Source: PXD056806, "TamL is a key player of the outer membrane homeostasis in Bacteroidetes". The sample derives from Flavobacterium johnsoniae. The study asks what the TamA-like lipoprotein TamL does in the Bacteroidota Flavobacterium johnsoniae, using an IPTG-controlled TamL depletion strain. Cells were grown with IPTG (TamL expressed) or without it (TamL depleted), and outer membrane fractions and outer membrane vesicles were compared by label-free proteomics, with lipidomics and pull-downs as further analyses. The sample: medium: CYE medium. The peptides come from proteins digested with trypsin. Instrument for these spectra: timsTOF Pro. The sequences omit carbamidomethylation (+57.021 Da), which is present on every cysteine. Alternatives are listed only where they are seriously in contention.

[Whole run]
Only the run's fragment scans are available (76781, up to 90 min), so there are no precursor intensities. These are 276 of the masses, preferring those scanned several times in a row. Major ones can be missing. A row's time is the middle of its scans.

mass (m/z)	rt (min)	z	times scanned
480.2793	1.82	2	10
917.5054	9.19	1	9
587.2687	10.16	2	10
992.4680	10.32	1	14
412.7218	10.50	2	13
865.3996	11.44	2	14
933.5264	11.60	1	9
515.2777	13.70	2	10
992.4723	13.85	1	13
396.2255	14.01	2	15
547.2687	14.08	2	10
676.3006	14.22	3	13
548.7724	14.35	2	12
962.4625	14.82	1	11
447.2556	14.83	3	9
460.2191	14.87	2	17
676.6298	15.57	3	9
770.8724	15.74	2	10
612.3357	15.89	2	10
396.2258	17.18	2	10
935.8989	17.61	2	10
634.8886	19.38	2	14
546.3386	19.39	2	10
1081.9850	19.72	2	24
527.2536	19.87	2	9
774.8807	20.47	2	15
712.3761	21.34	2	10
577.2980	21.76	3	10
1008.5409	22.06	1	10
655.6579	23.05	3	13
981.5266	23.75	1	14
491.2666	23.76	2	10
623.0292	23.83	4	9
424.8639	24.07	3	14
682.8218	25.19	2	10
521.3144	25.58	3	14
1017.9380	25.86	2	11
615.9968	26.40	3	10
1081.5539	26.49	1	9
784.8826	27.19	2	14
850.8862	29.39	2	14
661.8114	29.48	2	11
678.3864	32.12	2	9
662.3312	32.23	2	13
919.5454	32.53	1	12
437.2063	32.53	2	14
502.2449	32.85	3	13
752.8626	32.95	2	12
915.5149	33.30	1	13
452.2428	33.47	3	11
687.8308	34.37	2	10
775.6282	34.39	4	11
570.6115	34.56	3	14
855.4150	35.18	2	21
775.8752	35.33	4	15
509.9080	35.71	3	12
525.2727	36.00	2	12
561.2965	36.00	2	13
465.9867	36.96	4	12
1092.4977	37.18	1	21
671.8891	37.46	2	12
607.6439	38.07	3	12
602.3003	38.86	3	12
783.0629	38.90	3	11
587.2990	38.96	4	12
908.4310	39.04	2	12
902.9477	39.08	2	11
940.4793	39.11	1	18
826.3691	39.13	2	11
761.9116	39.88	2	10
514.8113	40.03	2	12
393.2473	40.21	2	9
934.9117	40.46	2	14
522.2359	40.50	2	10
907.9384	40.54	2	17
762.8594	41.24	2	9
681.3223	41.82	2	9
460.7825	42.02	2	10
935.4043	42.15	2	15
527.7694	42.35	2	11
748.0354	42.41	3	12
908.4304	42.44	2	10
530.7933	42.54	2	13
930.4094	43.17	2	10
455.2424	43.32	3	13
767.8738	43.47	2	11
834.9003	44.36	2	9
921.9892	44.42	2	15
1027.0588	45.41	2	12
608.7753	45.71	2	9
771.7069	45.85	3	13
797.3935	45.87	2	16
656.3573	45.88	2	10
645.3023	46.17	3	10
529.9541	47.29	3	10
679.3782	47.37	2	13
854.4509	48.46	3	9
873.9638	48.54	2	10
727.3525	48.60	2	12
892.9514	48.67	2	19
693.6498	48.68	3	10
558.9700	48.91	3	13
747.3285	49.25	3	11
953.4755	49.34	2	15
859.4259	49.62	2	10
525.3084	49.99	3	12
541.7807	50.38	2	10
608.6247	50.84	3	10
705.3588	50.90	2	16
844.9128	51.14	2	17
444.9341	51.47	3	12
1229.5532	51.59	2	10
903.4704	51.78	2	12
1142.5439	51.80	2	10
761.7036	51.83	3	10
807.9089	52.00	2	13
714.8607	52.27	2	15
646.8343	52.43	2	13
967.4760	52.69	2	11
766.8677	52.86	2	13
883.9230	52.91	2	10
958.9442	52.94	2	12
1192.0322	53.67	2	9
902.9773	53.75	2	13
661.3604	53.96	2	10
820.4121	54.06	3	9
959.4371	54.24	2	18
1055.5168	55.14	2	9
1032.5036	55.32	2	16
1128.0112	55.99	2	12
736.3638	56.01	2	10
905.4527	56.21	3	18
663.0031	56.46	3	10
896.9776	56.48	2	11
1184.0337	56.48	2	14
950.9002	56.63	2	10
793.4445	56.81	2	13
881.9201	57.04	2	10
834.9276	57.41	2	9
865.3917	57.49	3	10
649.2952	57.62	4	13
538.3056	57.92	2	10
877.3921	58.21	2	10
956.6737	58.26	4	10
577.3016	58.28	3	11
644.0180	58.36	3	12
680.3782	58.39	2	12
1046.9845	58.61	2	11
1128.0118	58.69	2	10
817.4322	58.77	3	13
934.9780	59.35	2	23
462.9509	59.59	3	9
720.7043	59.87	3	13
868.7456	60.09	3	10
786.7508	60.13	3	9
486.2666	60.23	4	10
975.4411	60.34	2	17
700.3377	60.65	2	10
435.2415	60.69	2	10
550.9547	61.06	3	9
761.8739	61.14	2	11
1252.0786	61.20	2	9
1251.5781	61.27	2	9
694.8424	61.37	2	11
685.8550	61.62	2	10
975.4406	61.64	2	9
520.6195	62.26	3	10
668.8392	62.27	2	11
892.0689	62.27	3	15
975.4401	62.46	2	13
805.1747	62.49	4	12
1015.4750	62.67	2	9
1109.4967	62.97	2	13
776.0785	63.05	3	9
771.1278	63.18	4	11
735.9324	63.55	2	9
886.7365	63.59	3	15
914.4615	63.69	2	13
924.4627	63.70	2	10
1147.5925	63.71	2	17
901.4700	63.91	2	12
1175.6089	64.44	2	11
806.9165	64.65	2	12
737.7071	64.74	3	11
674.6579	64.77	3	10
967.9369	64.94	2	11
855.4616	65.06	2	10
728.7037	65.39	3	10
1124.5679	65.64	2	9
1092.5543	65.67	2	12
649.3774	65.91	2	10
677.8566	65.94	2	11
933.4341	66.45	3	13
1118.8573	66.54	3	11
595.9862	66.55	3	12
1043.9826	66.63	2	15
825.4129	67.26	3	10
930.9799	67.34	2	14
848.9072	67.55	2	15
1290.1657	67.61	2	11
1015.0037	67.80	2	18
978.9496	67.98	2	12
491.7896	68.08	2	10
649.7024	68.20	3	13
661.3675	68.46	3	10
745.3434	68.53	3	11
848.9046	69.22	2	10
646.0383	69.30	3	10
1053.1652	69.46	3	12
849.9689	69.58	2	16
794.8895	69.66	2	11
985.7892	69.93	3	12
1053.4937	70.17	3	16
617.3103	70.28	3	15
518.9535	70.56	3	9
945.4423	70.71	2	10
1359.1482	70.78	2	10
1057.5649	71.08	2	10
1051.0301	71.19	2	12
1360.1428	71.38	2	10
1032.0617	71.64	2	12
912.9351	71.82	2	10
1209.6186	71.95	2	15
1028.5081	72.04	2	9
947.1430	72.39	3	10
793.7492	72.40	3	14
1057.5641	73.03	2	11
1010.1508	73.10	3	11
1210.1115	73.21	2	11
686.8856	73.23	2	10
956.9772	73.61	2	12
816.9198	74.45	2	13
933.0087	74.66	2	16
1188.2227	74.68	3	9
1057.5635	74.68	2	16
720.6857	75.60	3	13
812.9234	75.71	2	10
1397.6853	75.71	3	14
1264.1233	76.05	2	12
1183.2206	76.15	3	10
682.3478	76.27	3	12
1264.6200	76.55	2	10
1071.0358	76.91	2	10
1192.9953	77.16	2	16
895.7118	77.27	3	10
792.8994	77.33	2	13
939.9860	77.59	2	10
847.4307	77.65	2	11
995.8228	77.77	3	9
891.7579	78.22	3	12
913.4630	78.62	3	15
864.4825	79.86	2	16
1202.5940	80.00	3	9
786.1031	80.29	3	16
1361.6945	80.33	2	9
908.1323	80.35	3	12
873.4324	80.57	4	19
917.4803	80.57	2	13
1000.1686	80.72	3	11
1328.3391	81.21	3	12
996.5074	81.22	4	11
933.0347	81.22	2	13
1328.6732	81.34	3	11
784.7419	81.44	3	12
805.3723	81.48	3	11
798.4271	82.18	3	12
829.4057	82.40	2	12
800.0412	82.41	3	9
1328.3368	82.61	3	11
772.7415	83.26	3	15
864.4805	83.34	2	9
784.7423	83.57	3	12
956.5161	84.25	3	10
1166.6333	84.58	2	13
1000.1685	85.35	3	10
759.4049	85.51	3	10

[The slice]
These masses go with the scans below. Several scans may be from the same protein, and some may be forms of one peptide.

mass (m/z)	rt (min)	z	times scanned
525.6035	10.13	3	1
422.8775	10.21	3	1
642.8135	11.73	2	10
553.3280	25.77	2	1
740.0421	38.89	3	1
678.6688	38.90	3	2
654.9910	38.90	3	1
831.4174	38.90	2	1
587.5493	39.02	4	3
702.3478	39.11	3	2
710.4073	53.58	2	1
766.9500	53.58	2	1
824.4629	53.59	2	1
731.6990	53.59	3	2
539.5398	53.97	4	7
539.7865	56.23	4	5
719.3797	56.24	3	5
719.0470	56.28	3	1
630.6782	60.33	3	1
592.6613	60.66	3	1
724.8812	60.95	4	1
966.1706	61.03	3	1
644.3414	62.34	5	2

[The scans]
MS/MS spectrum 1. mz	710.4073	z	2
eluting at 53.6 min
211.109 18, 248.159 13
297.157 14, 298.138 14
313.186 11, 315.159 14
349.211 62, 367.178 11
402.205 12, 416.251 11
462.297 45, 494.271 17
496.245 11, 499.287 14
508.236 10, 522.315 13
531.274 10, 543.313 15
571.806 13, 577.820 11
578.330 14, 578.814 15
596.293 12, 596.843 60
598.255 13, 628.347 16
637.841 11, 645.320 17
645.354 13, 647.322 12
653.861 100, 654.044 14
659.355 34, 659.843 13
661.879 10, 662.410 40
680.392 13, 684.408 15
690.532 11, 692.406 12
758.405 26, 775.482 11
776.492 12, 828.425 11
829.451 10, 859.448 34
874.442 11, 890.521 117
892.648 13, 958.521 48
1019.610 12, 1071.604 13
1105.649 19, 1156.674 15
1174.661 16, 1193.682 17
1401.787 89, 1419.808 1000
Suggested sequence: INSSKDLTVLTTK (confidence 0.99)
Source protein: Chemotaxis protein MotB (SAMN05444388_11065, A0A1M5SNU0)
Matched peaks: 248.159 = y2 | 349.211 = y3 | 462.297 = y4 | 662.410 = y6 | 890.521 = y8 | 1105.649 = y10 | 596.843 = y11++ | 653.861 = y12++ | 645.320 = b6 | 758.405 = b7 | 859.448 = b8 | 958.521 = b9 | 1071.604 = b10 | 1174.661 = y11-H2O | 645.354 = y12-NH3++ | 211.109 = b2-NH3 | 297.157 = b3-H2O | 298.138 = b3-NH3 | 577.820 = b11-H2O++ | 628.347 = b12-H2O++ | 1419.808 = prec

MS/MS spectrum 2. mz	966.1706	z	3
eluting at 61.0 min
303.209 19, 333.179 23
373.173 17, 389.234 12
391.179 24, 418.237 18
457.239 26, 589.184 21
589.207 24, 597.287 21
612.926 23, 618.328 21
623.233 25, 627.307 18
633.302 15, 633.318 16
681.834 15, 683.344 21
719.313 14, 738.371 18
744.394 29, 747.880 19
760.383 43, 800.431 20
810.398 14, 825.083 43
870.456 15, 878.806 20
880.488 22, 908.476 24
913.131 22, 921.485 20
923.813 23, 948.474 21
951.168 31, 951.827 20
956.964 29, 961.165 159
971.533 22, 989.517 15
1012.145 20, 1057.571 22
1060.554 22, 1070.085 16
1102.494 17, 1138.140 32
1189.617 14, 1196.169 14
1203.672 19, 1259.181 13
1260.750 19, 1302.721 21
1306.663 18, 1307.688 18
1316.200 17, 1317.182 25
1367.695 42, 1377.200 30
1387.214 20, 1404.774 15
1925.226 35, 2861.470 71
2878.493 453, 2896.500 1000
Suggested sequence: QHNQDLINSSKDLTVLTTKGAENLEK (confidence 0.90)
Source protein: Chemotaxis protein MotB (SAMN05444388_11065, A0A1M5SNU0)
Matched peaks: 389.234 = y3 | 760.383 = y7 | 989.517 = y9 | 1203.672 = y11 | 1302.721 = y12 | 880.488 = y16++ | 1259.181 = y23++ | 1316.200 = y24++ | 633.318 = b11++ | 870.456 = y8-H2O | 971.533 = y9-H2O | 1307.688 = y24-NH3++ | 719.313 = b6-NH3 | 681.834 = b12-H2O++ | 738.371 = b13-H2O++ | 1060.554 = b19-NH3++ | 2896.500 = prec

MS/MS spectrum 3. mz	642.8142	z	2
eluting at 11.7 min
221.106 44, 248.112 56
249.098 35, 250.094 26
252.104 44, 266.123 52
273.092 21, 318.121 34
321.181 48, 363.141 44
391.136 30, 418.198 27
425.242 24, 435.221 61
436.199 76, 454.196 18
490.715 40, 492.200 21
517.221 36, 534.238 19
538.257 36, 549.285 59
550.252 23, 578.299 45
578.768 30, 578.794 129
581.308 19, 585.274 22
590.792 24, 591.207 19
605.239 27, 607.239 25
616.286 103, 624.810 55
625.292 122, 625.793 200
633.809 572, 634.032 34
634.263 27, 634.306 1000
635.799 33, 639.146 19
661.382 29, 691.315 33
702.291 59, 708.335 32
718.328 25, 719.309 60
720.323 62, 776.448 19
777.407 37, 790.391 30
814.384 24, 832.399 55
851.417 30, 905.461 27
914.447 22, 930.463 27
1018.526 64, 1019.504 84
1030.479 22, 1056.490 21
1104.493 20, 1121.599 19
Suggested sequence: QHNQDLIN(deam)SSK (confidence 0.80); or other (confidence 0.20)
Source protein: Chemotaxis protein MotB (SAMN05444388_11065, A0A1M5SNU0), if the peptide is right
Matched peaks: 321.181 = y3 | 436.199 = y4 | 549.285 = y5 | 777.407 = y7 | 905.461 = y8 | 1019.504 = y9 | 578.794 = y10++ | 266.123 = b2 | 418.198 = y4-H2O | 248.112 = b2-H2O | 249.098 = b2-NH3 | 363.141 = b3-NH3 | 605.239 = b5-H2O | 718.328 = b6-H2O | 719.309 = b6-NH3 | 832.399 = b7-NH3 | 633.809 = prec-H2O++ | 634.306 = prec-NH3++

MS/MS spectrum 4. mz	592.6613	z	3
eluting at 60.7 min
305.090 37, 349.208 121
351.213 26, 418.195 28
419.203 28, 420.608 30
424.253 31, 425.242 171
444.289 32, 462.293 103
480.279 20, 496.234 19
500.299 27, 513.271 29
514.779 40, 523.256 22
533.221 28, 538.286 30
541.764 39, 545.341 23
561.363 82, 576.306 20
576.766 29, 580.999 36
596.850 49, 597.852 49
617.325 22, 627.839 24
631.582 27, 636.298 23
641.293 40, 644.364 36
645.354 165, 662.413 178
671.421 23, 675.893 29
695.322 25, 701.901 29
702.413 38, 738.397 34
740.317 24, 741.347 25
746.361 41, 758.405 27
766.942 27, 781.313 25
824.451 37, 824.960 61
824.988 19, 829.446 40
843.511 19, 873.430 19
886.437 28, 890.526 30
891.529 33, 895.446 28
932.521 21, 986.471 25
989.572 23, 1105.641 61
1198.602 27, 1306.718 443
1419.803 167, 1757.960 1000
Against scan 1, the neutral mass is about 356.16 Da heavier. The peaks in common include scan 1's y3, y4, y6, y8, y10 and y11++.
Suggested sequence: QDLINSSKDLTVLTTK (confidence 0.99)
Source protein: Chemotaxis protein MotB (SAMN05444388_11065, A0A1M5SNU0)
Matched peaks: 349.208 = y3 | 462.293 = y4 | 561.363 = y5 | 662.413 = y6 | 890.526 = y8 | 1105.641 = y10 | 596.850 = y11++ | 1306.718 = y12 | 1419.803 = y13 | 766.942 = y14++ | 824.451 = y15++ | 444.289 = y4-H2O | 645.354 = y12-NH3++ | 701.901 = y13-NH3++ | 741.347 = b7-NH3 | 1198.602 = b11-NH3 | 418.195 = int SSKD | 824.960 = y15++ isotope | 891.529 = y8 isotope

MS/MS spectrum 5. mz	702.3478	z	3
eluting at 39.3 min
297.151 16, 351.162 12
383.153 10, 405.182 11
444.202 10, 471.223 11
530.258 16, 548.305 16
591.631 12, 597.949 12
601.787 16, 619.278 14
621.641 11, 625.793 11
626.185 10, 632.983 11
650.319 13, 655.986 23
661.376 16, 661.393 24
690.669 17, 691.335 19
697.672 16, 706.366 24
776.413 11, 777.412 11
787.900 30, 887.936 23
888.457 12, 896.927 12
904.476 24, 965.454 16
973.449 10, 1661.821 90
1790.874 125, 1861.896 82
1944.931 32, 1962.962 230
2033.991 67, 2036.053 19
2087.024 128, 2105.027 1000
Suggested sequence: AATAESYKQHNQDLINSSK (confidence 0.99)
Source protein: Chemotaxis protein MotB (SAMN05444388_11065, A0A1M5SNU0)
Matched peaks: 548.305 = y5 | 661.393 = y6 | 776.413 = y7 | 904.476 = y8 | 706.366 = y12++ | 787.900 = y13++ | 1661.821 = y14 | 1790.874 = y15 | 1861.896 = y16 | 1962.962 = y17 | 2033.991 = y18 | 444.202 = b5 | 1944.931 = y17-H2O | 973.449 = y17-NH3++ | 297.151 = b4-H2O | 2105.027 = prec | 471.223 = int NQDL

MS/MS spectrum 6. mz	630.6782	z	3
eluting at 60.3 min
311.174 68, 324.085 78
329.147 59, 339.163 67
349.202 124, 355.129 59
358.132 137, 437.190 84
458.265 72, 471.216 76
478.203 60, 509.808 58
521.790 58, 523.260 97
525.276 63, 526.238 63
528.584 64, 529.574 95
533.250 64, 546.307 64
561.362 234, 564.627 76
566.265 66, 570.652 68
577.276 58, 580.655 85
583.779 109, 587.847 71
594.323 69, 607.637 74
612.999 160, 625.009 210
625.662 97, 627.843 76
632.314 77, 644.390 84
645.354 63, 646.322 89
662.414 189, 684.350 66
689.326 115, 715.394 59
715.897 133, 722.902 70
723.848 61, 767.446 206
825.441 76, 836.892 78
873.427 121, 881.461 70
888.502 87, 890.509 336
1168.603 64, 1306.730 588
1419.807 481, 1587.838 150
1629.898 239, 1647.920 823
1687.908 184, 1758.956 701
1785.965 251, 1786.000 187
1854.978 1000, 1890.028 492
Compared with scan 4, this peptide measures about 114.05 Da heavier. Shared peaks include that scan's y3, y5, y6, y8, y12 and y13.
Suggested sequence: NQDLINSSKDLTVLTTK (confidence 0.99)
Source protein: Chemotaxis protein MotB (SAMN05444388_11065, A0A1M5SNU0)
Matched peaks: 349.202 = y3 | 561.362 = y5 | 662.414 = y6 | 890.509 = y8 | 509.808 = y9++ | 1306.730 = y12 | 1419.807 = y13 | 1647.920 = y15 | 888.502 = y16++ | 358.132 = b3 | 471.216 = b4 | 644.390 = y6-H2O | 587.847 = y11-H2O++ | 645.354 = y12-NH3++ | 1629.898 = y15-H2O | 1758.956 = y16-NH3 | 625.009 = prec-NH3+++ | 1890.028 = prec | 458.265 = int KDLT

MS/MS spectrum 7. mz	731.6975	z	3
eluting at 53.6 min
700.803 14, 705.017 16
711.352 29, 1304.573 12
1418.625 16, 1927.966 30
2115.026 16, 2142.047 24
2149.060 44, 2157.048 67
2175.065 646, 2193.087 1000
Suggested sequence: QHNQDLINSSKDLTVLTTK with a calcium ion in place of two protons (+37.947 Da); the site is not settled (confidence 0.35); or other (confidence 0.65)
Source protein: Chemotaxis protein MotB (SAMN05444388_11065, A0A1M5SNU0), if the peptide is right
Matched peaks: 1927.966 = y17 | 1418.625 = b12 | 700.803 = b12-H2O++ | 2193.087 = prec

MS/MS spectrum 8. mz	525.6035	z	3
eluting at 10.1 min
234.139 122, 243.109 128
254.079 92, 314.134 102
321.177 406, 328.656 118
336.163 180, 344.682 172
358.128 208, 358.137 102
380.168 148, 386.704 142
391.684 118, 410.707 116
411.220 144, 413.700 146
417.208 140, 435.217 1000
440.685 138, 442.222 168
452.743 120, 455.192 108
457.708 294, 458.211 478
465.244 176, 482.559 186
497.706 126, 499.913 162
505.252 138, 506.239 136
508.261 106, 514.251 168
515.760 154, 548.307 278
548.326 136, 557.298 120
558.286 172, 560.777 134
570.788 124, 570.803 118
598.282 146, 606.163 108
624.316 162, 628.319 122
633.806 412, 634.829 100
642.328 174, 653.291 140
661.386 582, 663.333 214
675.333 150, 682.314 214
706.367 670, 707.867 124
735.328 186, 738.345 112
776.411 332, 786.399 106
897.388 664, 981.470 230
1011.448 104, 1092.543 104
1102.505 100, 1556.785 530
Compared with scan 5, this peptide measures about 530.23 Da lighter. Recurring here: that scan's y5, y6, y7 and y12++.
Suggested sequence: YKQHNQDLINSSK (confidence 0.99)
Source protein: Chemotaxis protein MotB (SAMN05444388_11065, A0A1M5SNU0)
Matched peaks: 321.177 = y3 | 435.217 = y4 | 548.307 = y5 | 661.386 = y6 | 776.411 = y7 | 452.743 = y8++ | 642.328 = y11++ | 706.367 = y12++ | 336.163 = b5++ | 457.708 = b7++ | 514.251 = b8++ | 570.788 = b9++ | 417.208 = y4-H2O | 633.806 = y11-NH3++ | 391.684 = b6-NH3++ | 897.388 = b7-NH3 | 505.252 = b8-H2O++ | 243.109 = int NQ | 358.137 = int NQD | 380.168 = int QHN | 508.261 = int KQHN

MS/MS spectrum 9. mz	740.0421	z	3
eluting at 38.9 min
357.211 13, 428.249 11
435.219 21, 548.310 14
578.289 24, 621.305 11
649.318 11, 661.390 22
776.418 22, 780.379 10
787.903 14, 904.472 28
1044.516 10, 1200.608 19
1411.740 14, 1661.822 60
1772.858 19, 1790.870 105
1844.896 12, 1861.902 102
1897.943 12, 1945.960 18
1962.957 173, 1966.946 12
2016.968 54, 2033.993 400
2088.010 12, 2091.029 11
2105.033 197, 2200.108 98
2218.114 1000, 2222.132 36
Compared with scan 5, this peptide measures about 113.08 Da heavier. Recurring here: scan 5's y7, y8, y13++, y14, y15, y16, y17 and y18.
Suggested sequence: LAATAESYKQHNQDLINSSK (confidence 0.99)
Source protein: Chemotaxis protein MotB (SAMN05444388_11065, A0A1M5SNU0)
Matched peaks: 435.219 = y4 | 548.310 = y5 | 661.390 = y6 | 776.418 = y7 | 904.472 = y8 | 578.289 = y10++ | 1411.740 = y12 | 787.903 = y13++ | 1661.822 = y14 | 1790.870 = y15 | 1861.902 = y16 | 1962.957 = y17 | 2033.993 = y18 | 2105.033 = y19 | 357.211 = b4 | 428.249 = b5 | 1200.608 = b11 | 1897.943 = b17 | 1772.858 = y15-H2O | 1844.896 = y16-NH3 | 1945.960 = y17-NH3 | 2016.968 = y18-NH3 | 2088.010 = y19-NH3 | 1044.516 = y19-NH3++ | 649.318 = b12-NH3++ | 1966.946 = b18-H2O | 2218.114 = prec

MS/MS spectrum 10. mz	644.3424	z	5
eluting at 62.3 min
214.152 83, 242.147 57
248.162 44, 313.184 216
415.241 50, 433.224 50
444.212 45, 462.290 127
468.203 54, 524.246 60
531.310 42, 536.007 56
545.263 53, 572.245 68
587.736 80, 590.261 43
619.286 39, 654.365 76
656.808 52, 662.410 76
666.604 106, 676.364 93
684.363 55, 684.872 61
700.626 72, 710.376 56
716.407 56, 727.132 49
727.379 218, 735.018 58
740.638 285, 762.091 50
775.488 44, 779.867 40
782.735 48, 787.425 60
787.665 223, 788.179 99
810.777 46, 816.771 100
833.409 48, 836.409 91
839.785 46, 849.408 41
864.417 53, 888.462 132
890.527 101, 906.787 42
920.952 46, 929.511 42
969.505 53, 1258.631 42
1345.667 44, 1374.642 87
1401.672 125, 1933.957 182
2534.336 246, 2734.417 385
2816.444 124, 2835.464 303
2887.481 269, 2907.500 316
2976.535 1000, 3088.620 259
Compared with scan 4, this peptide measures about 1441.71 Da heavier. Shared peaks include that scan's y4, y6 and y8.
Suggested sequence: AGLAATAESYKQHNQDLINSSKDLTVLTTK (confidence 0.90)
Source protein: Chemotaxis protein MotB (SAMN05444388_11065, A0A1M5SNU0)
Matched peaks: 248.162 = y2 | 462.290 = y4 | 662.410 = y6 | 775.488 = y7 | 890.527 = y8 | 676.364 = y18+++ | 2976.535 = y27 | 242.147 = b3 | 313.184 = b4 | 1258.631 = y22-NH3++ | 2816.444 = y25-H2O | 2887.481 = y26-H2O | 214.152 = a3

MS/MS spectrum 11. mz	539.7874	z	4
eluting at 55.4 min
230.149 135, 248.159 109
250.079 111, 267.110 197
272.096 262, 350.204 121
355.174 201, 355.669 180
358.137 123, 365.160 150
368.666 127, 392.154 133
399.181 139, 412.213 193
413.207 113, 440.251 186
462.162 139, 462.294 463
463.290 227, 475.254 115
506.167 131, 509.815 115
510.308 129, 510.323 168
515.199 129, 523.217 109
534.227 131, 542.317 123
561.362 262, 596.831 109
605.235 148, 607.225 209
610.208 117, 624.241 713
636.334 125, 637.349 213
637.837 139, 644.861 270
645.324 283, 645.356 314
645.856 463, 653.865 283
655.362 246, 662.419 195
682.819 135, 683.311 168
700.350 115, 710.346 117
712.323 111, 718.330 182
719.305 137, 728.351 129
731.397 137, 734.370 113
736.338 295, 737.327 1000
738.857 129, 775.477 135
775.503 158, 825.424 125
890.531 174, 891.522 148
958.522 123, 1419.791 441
Relative to scan 6, the neutral mass is about 266.11 Da heavier. Recurring here: that scan's y5, y6, y9++ and y13. Shifted by that mass: scan 6's b3 to 624.241 (b5 here), b4 to 737.327 (b6 here).
Suggested sequence: Q(deam)HNQDLINSSKDLTVLTTK (confidence 0.95)
Source protein: Chemotaxis protein MotB (SAMN05444388_11065, A0A1M5SNU0)
Matched peaks: 248.159 = y2 | 462.294 = y4 | 561.362 = y5 | 662.419 = y6 | 775.503 = y7 | 890.531 = y8 | 509.815 = y9++ | 653.865 = y12++ | 1419.791 = y13 | 267.110 = b2 | 624.241 = b5 | 737.327 = b6 | 230.149 = y2-H2O | 644.861 = y12-H2O++ | 645.356 = y12-NH3++ | 250.079 = b2-NH3 | 607.225 = b5-NH3 | 719.305 = b6-H2O | 682.819 = b12-NH3++ | 738.857 = b13-H2O++ | 358.137 = int NQD | 645.856 = y12-NH3++ isotope

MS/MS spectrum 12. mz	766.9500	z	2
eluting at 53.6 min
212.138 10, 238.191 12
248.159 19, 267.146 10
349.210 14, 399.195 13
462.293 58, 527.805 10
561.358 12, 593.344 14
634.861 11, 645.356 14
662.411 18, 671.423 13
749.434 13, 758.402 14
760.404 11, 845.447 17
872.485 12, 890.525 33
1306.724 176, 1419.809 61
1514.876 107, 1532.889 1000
Against scan 1, the neutral mass is about 113.09 Da heavier. Recurring here: that scan's y2, y3, y4, y6 and y8. Moved by the same mass: that scan's b6 to 758.402 (b7 here).
Suggested sequence: LINSSKDLTVLTTK (confidence 0.99)
Source protein: Chemotaxis protein MotB (SAMN05444388_11065, A0A1M5SNU0)
Matched peaks: 248.159 = y2 | 349.210 = y3 | 462.293 = y4 | 561.358 = y5 | 662.411 = y6 | 890.525 = y8 | 1306.724 = y12 | 1419.809 = y13 | 758.402 = b7 | 645.356 = y12-NH3++ | 634.861 = b12-NH3++ | 1532.889 = prec

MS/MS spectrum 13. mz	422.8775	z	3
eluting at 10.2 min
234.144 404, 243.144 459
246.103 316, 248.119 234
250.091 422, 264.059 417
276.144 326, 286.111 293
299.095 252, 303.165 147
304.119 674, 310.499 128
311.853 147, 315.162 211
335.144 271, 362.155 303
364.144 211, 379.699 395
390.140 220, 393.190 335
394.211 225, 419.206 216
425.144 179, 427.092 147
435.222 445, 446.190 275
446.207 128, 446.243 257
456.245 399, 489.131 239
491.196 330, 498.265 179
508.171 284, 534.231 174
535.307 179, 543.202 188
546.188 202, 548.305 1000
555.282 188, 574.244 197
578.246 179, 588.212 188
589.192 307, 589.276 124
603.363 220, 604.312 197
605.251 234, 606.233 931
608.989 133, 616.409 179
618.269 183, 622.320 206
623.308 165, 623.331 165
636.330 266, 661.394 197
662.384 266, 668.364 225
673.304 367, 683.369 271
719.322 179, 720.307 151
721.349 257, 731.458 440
Compared with scan 8, this peptide measures about 308.18 Da lighter. Shared peaks include scan 8's y4, y5 and y6.
Suggested sequence: (pyro)-QHNQDLINSSK (confidence 0.90)
Source protein: Chemotaxis protein MotB (SAMN05444388_11065, A0A1M5SNU0)
Matched peaks: 234.144 = y2 | 435.222 = y4 | 548.305 = y5 | 661.394 = y6 | 491.196 = b4 | 246.103 = b4++ | 606.233 = b5 | 719.322 = b6 | 303.165 = y3-H2O | 379.699 = y7-H2O++ | 588.212 = b5-H2O | 589.192 = b5-NH3 | 335.144 = a3 | 456.245 = int DLIN

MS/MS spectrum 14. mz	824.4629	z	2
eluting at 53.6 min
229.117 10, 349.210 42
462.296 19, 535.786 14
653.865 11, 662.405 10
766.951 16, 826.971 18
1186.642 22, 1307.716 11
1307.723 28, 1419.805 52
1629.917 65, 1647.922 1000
Compared with scan 12, this peptide measures about 115.03 Da heavier. The peaks in common include that scan's y3, y4, y6 and y13.
Suggested sequence: DLINSSKDLTVLTTK (confidence 0.90)
Source protein: Chemotaxis protein MotB (SAMN05444388_11065, A0A1M5SNU0)
Matched peaks: 349.210 = y3 | 462.296 = y4 | 662.405 = y6 | 653.865 = y12++ | 1419.805 = y13 | 766.951 = y14++ | 229.117 = b2 | 1186.642 = b11 | 1647.922 = prec

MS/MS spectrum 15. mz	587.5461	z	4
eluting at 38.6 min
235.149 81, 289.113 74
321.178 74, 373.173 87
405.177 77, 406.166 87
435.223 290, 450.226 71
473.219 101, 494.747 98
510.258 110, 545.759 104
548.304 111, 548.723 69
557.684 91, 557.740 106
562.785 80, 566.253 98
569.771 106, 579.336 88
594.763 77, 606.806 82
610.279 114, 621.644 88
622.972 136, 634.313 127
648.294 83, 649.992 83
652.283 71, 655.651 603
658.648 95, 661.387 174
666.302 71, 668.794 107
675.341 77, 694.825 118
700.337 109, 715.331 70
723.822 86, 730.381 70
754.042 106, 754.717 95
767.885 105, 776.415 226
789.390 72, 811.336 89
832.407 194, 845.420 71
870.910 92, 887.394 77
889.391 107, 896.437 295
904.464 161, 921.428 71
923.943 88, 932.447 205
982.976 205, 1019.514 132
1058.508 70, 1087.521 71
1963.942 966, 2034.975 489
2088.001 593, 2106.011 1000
Compared with scan 9, this peptide measures about 129.05 Da heavier. Recurring here: scan 9's y4, y5, y6, y7 and y8.
Suggested sequence: AGLAATAESYKQHN(deam)QDLINSSK (confidence 0.90); or AGLAATAESYKQHNQ(deam)DLINSSK (confidence 0.05)
These differ only in where the modification sits.
Source protein: Chemotaxis protein MotB (SAMN05444388_11065, A0A1M5SNU0)
Matched peaks for the first candidate: 321.178 = y3 | 435.223 = y4 | 548.304 = y5 | 661.387 = y6 | 776.415 = y7 | 904.464 = y8 | 1019.514 = y9 | 510.258 = y9++ | 896.437 = y15++ | 621.644 = y16+++ | 1963.942 = y17 | 2034.975 = y18 | 2106.011 = y19 | 569.771 = y10-H2O++ | 2088.001 = y19-H2O | 289.113 = int NSS | 373.173 = int ATAE

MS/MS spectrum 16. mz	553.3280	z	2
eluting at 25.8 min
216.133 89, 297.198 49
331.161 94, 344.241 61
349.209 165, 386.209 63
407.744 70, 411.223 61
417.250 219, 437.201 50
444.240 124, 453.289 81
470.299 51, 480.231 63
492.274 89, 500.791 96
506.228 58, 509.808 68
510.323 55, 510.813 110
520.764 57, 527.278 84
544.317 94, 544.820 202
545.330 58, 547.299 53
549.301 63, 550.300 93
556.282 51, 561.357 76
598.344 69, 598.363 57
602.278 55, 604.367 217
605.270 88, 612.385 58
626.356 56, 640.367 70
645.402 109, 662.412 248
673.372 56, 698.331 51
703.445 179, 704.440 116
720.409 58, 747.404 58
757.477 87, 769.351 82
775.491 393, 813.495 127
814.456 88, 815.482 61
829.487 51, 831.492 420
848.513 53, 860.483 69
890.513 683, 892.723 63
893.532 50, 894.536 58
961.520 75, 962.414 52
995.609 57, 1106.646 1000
Against scan 1, the neutral mass is about 314.16 Da lighter. Recurring here: that scan's y3, y6 and y8. Shifted by that mass: scan 1's b6 to 331.161 (b3 here), b7 to 444.240 (b4 here).
Suggested sequence: SKDLTVLTTK (confidence 0.99)
Source protein: Chemotaxis protein MotB (SAMN05444388_11065, A0A1M5SNU0)
Matched peaks: 349.209 = y3 | 561.357 = y5 | 662.412 = y6 | 775.491 = y7 | 890.513 = y8 | 509.808 = y9++ | 216.133 = b2 | 331.161 = b3 | 444.240 = b4 | 757.477 = y7-H2O | 527.278 = b5-H2O | 626.356 = b6-H2O | 544.317 = prec-H2O++ | 544.820 = prec-NH3++

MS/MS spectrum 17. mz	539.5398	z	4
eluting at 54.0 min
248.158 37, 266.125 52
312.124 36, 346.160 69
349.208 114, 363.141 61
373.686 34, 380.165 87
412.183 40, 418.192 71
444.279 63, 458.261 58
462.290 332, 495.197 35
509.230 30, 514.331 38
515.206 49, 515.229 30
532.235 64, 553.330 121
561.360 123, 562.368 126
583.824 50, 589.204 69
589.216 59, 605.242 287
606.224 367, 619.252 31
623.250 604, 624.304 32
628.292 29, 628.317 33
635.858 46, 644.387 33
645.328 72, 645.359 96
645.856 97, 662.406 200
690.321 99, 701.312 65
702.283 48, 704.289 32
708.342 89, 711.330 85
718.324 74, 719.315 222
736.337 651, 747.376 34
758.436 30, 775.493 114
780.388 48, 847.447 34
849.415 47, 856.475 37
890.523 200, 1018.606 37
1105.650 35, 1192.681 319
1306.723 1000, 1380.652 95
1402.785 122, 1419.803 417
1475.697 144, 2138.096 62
Compared with scan 11, this peptide measures about 0.99 Da lighter. The peaks in common include scan 11's y2, y4, y5, y6, y7, y8 and y13. Moved by the same mass: scan 11's b2 to 266.125, b5 to 623.250, b6 to 736.337.
Suggested sequence: QHNQDLINSSKDLTVLTTK (confidence 0.99)
Source protein: Chemotaxis protein MotB (SAMN05444388_11065, A0A1M5SNU0)
Matched peaks: 248.158 = y2 | 349.208 = y3 | 462.290 = y4 | 561.360 = y5 | 662.406 = y6 | 775.493 = y7 | 890.523 = y8 | 1018.606 = y9 | 1105.650 = y10 | 553.330 = y10++ | 1192.681 = y11 | 1306.723 = y12 | 1419.803 = y13 | 266.125 = b2 | 380.165 = b3 | 623.250 = b5 | 736.337 = b6 | 849.415 = b7 | 1380.652 = b12 | 747.376 = b13++ | 444.279 = y4-H2O | 644.387 = y6-H2O | 645.359 = y12-NH3++ | 1402.785 = y13-NH3 | 758.436 = y14-NH3++ | 363.141 = b3-NH3 | 605.242 = b5-H2O | 606.224 = b5-NH3 | 718.324 = b6-H2O | 719.315 = b6-NH3 | 624.304 = b11-H2O++ | 1475.697 = b13-H2O | 708.342 = a6 | 418.192 = int SSKD | 458.261 = int KDLT | 495.197 = int HNQD | 645.856 = y12-NH3++ isotope

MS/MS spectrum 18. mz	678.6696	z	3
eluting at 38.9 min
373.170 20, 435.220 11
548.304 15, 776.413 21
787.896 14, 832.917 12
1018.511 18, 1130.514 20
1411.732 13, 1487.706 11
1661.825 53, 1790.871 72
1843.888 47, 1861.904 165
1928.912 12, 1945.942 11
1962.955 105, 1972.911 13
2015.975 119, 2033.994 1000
Relative to scan 5, this peptide measures about 71.03 Da lighter. Recurring here: scan 5's y5, y7, y13++, y14, y15, y16 and y17. Moved by the same mass: that scan's b5 to 373.170 (b4 here).
Suggested sequence: ATAESYKQHNQDLINSSK (confidence 0.99)
Source protein: Chemotaxis protein MotB (SAMN05444388_11065, A0A1M5SNU0)
Matched peaks: 435.220 = y4 | 548.304 = y5 | 776.413 = y7 | 1018.511 = y9 | 1411.732 = y12 | 787.896 = y13++ | 1661.825 = y14 | 1790.871 = y15 | 1861.904 = y16 | 1962.955 = y17 | 373.170 = b4 | 1130.514 = b10 | 1843.888 = y16-H2O | 1945.942 = y17-NH3 | 2033.994 = prec

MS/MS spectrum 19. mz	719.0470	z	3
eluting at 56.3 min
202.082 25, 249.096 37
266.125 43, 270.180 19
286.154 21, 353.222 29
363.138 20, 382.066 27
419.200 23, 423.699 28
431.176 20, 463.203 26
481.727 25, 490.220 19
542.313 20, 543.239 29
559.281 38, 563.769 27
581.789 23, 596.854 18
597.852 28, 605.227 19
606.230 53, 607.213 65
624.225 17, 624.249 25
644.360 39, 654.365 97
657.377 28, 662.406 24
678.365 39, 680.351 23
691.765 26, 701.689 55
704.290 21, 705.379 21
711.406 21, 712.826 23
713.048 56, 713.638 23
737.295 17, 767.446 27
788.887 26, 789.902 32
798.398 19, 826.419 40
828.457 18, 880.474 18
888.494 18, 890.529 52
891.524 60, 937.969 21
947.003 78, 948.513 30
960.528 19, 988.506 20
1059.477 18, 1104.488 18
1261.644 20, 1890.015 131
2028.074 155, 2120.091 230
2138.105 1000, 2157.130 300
Same neutral mass as scan 17, at another charge, but 2 min later. Recurring here: scan 17's b2, y6 and y8.
Suggested sequence: QHNQDLINSSKDLTVLTTK (confidence 0.90)
Source protein: Chemotaxis protein MotB (SAMN05444388_11065, A0A1M5SNU0)
Matched peaks: 662.406 = y6 | 890.529 = y8 | 596.854 = y11++ | 888.494 = y16++ | 1890.015 = y17 | 266.125 = b2 | 249.096 = b2-NH3 | 363.138 = b3-NH3 | 490.220 = b4-H2O | 606.230 = b5-NH3 | 788.887 = b14-H2O++ | 713.048 = prec-H2O+++

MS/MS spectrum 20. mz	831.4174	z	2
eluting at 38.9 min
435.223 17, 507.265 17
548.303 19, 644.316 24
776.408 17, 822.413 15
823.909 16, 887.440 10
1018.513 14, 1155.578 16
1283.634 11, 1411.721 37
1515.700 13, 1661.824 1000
Relative to scan 8, the neutral mass is about 87.03 Da heavier. Recurring here: that scan's y4, y5 and y7.
Suggested sequence: SYKQHNQDLINSSK (confidence 0.99)
Source protein: Chemotaxis protein MotB (SAMN05444388_11065, A0A1M5SNU0)
Matched peaks: 435.223 = y4 | 548.303 = y5 | 776.408 = y7 | 1018.513 = y9 | 1155.578 = y10 | 1283.634 = y11 | 1411.721 = y12 | 507.265 = b4 | 644.316 = b5 | 1515.700 = b13 | 887.440 = y8-NH3 | 822.413 = prec-H2O++ | 1661.824 = prec

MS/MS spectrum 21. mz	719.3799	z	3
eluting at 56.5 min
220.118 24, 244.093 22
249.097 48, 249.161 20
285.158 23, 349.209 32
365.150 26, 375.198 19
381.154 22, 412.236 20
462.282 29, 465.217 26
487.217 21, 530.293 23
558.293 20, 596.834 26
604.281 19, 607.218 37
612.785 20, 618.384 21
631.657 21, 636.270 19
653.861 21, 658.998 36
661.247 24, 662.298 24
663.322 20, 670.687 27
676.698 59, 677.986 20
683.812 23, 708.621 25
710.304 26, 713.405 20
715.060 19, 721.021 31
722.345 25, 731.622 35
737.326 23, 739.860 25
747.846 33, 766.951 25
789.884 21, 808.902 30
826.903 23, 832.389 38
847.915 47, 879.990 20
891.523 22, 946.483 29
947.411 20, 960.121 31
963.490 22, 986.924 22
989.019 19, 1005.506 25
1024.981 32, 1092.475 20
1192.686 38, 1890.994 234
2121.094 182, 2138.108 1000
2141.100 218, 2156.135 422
Against scan 17, this peptide measures about 0.99 Da heavier. Shared peaks include scan 17's y3 and y11. Moved by the same mass: scan 17's b3 to 381.154, b6 to 737.326.
Suggested sequence: QHN(deam)QDLINSSKDLTVLTTK (confidence 0.75); or Q(deam)HNQDLINSSKDLTVLTTK (confidence 0.10); or QHNQ(deam)DLINSSKDLTVLTTK (confidence 0.05)
These differ only in where the modification sits.
Source protein: Chemotaxis protein MotB (SAMN05444388_11065, A0A1M5SNU0)
Matched peaks for the first candidate: 349.209 = y3 | 1192.686 = y11 | 596.834 = y11++ | 653.861 = y12++ | 766.951 = y14++ | 1890.994 = y17 | 381.154 = b3 | 737.326 = b6 | 847.915 = b15++ | 1005.506 = b18++ | 879.990 = y16-NH3++ | 249.097 = b2-NH3 | 607.218 = b5-NH3 | 832.389 = b7-H2O | 947.411 = b8-NH3 | 789.884 = b14-NH3++ | 946.483 = b17-NH3++

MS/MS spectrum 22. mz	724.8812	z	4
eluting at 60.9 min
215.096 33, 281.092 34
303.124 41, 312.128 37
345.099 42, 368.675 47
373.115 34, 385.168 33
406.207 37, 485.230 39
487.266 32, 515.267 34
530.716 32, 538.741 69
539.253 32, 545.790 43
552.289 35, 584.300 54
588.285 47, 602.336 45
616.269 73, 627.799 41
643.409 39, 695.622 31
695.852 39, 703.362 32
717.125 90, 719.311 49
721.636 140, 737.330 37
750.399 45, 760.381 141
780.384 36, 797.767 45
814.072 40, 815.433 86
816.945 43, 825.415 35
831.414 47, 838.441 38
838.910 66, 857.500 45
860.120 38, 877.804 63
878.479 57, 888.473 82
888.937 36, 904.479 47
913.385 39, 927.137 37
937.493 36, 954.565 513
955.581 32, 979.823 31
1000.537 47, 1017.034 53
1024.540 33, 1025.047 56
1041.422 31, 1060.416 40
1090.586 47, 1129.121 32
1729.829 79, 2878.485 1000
Suggested sequence: QHNQDLINSSKDLTVLTTKGAENLEK (confidence 0.90)
Source protein: Chemotaxis protein MotB (SAMN05444388_11065, A0A1M5SNU0)
Matched peaks: 703.362 = y6 | 760.381 = y7 | 888.473 = y8 | 1090.586 = y10 | 545.790 = y10++ | 602.336 = y11++ | 1024.540 = y19++ | 877.804 = y24+++ | 312.128 = b5++ | 368.675 = b6++ | 1129.121 = y21-NH3++ | 303.124 = b5-H2O++ | 719.311 = b6-NH3 | 831.414 = b7-H2O | 838.910 = b15-NH3++ | 1025.047 = y19++ isotope

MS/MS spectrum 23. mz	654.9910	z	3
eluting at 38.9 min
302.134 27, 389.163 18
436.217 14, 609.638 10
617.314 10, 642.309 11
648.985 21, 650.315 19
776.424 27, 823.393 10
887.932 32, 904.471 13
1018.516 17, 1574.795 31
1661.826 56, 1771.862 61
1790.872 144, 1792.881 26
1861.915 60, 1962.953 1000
Relative to scan 18, this peptide measures about 71.04 Da lighter. Recurring here: that scan's y7, y9, y14, y15 and y16. Moved by the same mass: that scan's b4 to 302.134 (b3 here).
Suggested sequence: TAESYKQHNQDLINSSK (confidence 0.99)
Source protein: Chemotaxis protein MotB (SAMN05444388_11065, A0A1M5SNU0)
Matched peaks: 776.424 = y7 | 904.471 = y8 | 1018.516 = y9 | 642.309 = y11++ | 1574.795 = y13 | 1661.826 = y14 | 1790.872 = y15 | 1861.915 = y16 | 302.134 = b3 | 389.163 = b4 | 648.985 = prec-H2O+++ | 1962.953 = prec

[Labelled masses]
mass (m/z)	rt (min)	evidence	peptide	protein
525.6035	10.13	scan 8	YKQHNQDLINSSK	Chemotaxis protein MotB (A0A1M5SNU0)
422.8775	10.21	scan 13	(pyro)-QHNQDLINSSK	Chemotaxis protein MotB (A0A1M5SNU0)
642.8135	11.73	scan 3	QHNQDLIN(deam)SSK (uncertain)	Chemotaxis protein MotB (A0A1M5SNU0), if the peptide is right
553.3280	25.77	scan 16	SKDLTVLTTK	Chemotaxis protein MotB (A0A1M5SNU0)
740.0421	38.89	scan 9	LAATAESYKQHNQDLINSSK	Chemotaxis protein MotB (A0A1M5SNU0)
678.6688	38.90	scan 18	ATAESYKQHNQDLINSSK	Chemotaxis protein MotB (A0A1M5SNU0)
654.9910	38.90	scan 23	TAESYKQHNQDLINSSK	Chemotaxis protein MotB (A0A1M5SNU0)
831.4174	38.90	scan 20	SYKQHNQDLINSSK	Chemotaxis protein MotB (A0A1M5SNU0)
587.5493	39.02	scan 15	AGLAATAESYKQHN(deam)QDLINSSK (site uncertain)	Chemotaxis protein MotB (A0A1M5SNU0)
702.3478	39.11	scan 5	AATAESYKQHNQDLINSSK	Chemotaxis protein MotB (A0A1M5SNU0)
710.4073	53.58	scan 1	INSSKDLTVLTTK	Chemotaxis protein MotB (A0A1M5SNU0)
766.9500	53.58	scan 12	LINSSKDLTVLTTK	Chemotaxis protein MotB (A0A1M5SNU0)
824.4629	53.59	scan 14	DLINSSKDLTVLTTK	Chemotaxis protein MotB (A0A1M5SNU0)
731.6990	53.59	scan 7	QHNQDLINSSKDLTVLTTK and a calcium ion in place of two protons (+37.947 Da), position not fixed by the fragments (only a guess)	Chemotaxis protein MotB (A0A1M5SNU0), if the peptide is right
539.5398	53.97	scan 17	QHNQDLINSSKDLTVLTTK	Chemotaxis protein MotB (A0A1M5SNU0)
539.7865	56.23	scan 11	Q(deam)HNQDLINSSKDLTVLTTK	Chemotaxis protein MotB (A0A1M5SNU0)
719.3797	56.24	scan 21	QHN(deam)QDLINSSKDLTVLTTK (site uncertain)	Chemotaxis protein MotB (A0A1M5SNU0)
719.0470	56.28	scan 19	QHNQDLINSSKDLTVLTTK	Chemotaxis protein MotB (A0A1M5SNU0)
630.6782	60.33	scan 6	NQDLINSSKDLTVLTTK	Chemotaxis protein MotB (A0A1M5SNU0)
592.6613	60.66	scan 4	QDLINSSKDLTVLTTK	Chemotaxis protein MotB (A0A1M5SNU0)
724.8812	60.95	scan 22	QHNQDLINSSKDLTVLTTKGAENLEK	Chemotaxis protein MotB (A0A1M5SNU0)
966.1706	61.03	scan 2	QHNQDLINSSKDLTVLTTKGAENLEK	Chemotaxis protein MotB (A0A1M5SNU0)
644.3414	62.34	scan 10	AGLAATAESYKQHNQDLINSSKDLTVLTTK	Chemotaxis protein MotB (A0A1M5SNU0)

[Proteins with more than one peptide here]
- Scans 1, 2, 4, 5, 6, 8, 9, 10, 11, 12, 13, 14, 15, 16, 17, 18, 19, 20, 21, 22 and 23: 17 peptides of Chemotaxis protein MotB (SAMN05444388_11065, A0A1M5SNU0). These scans cover residues 52-88 of its 277 residues. Scans 3 and 7 may belong here too.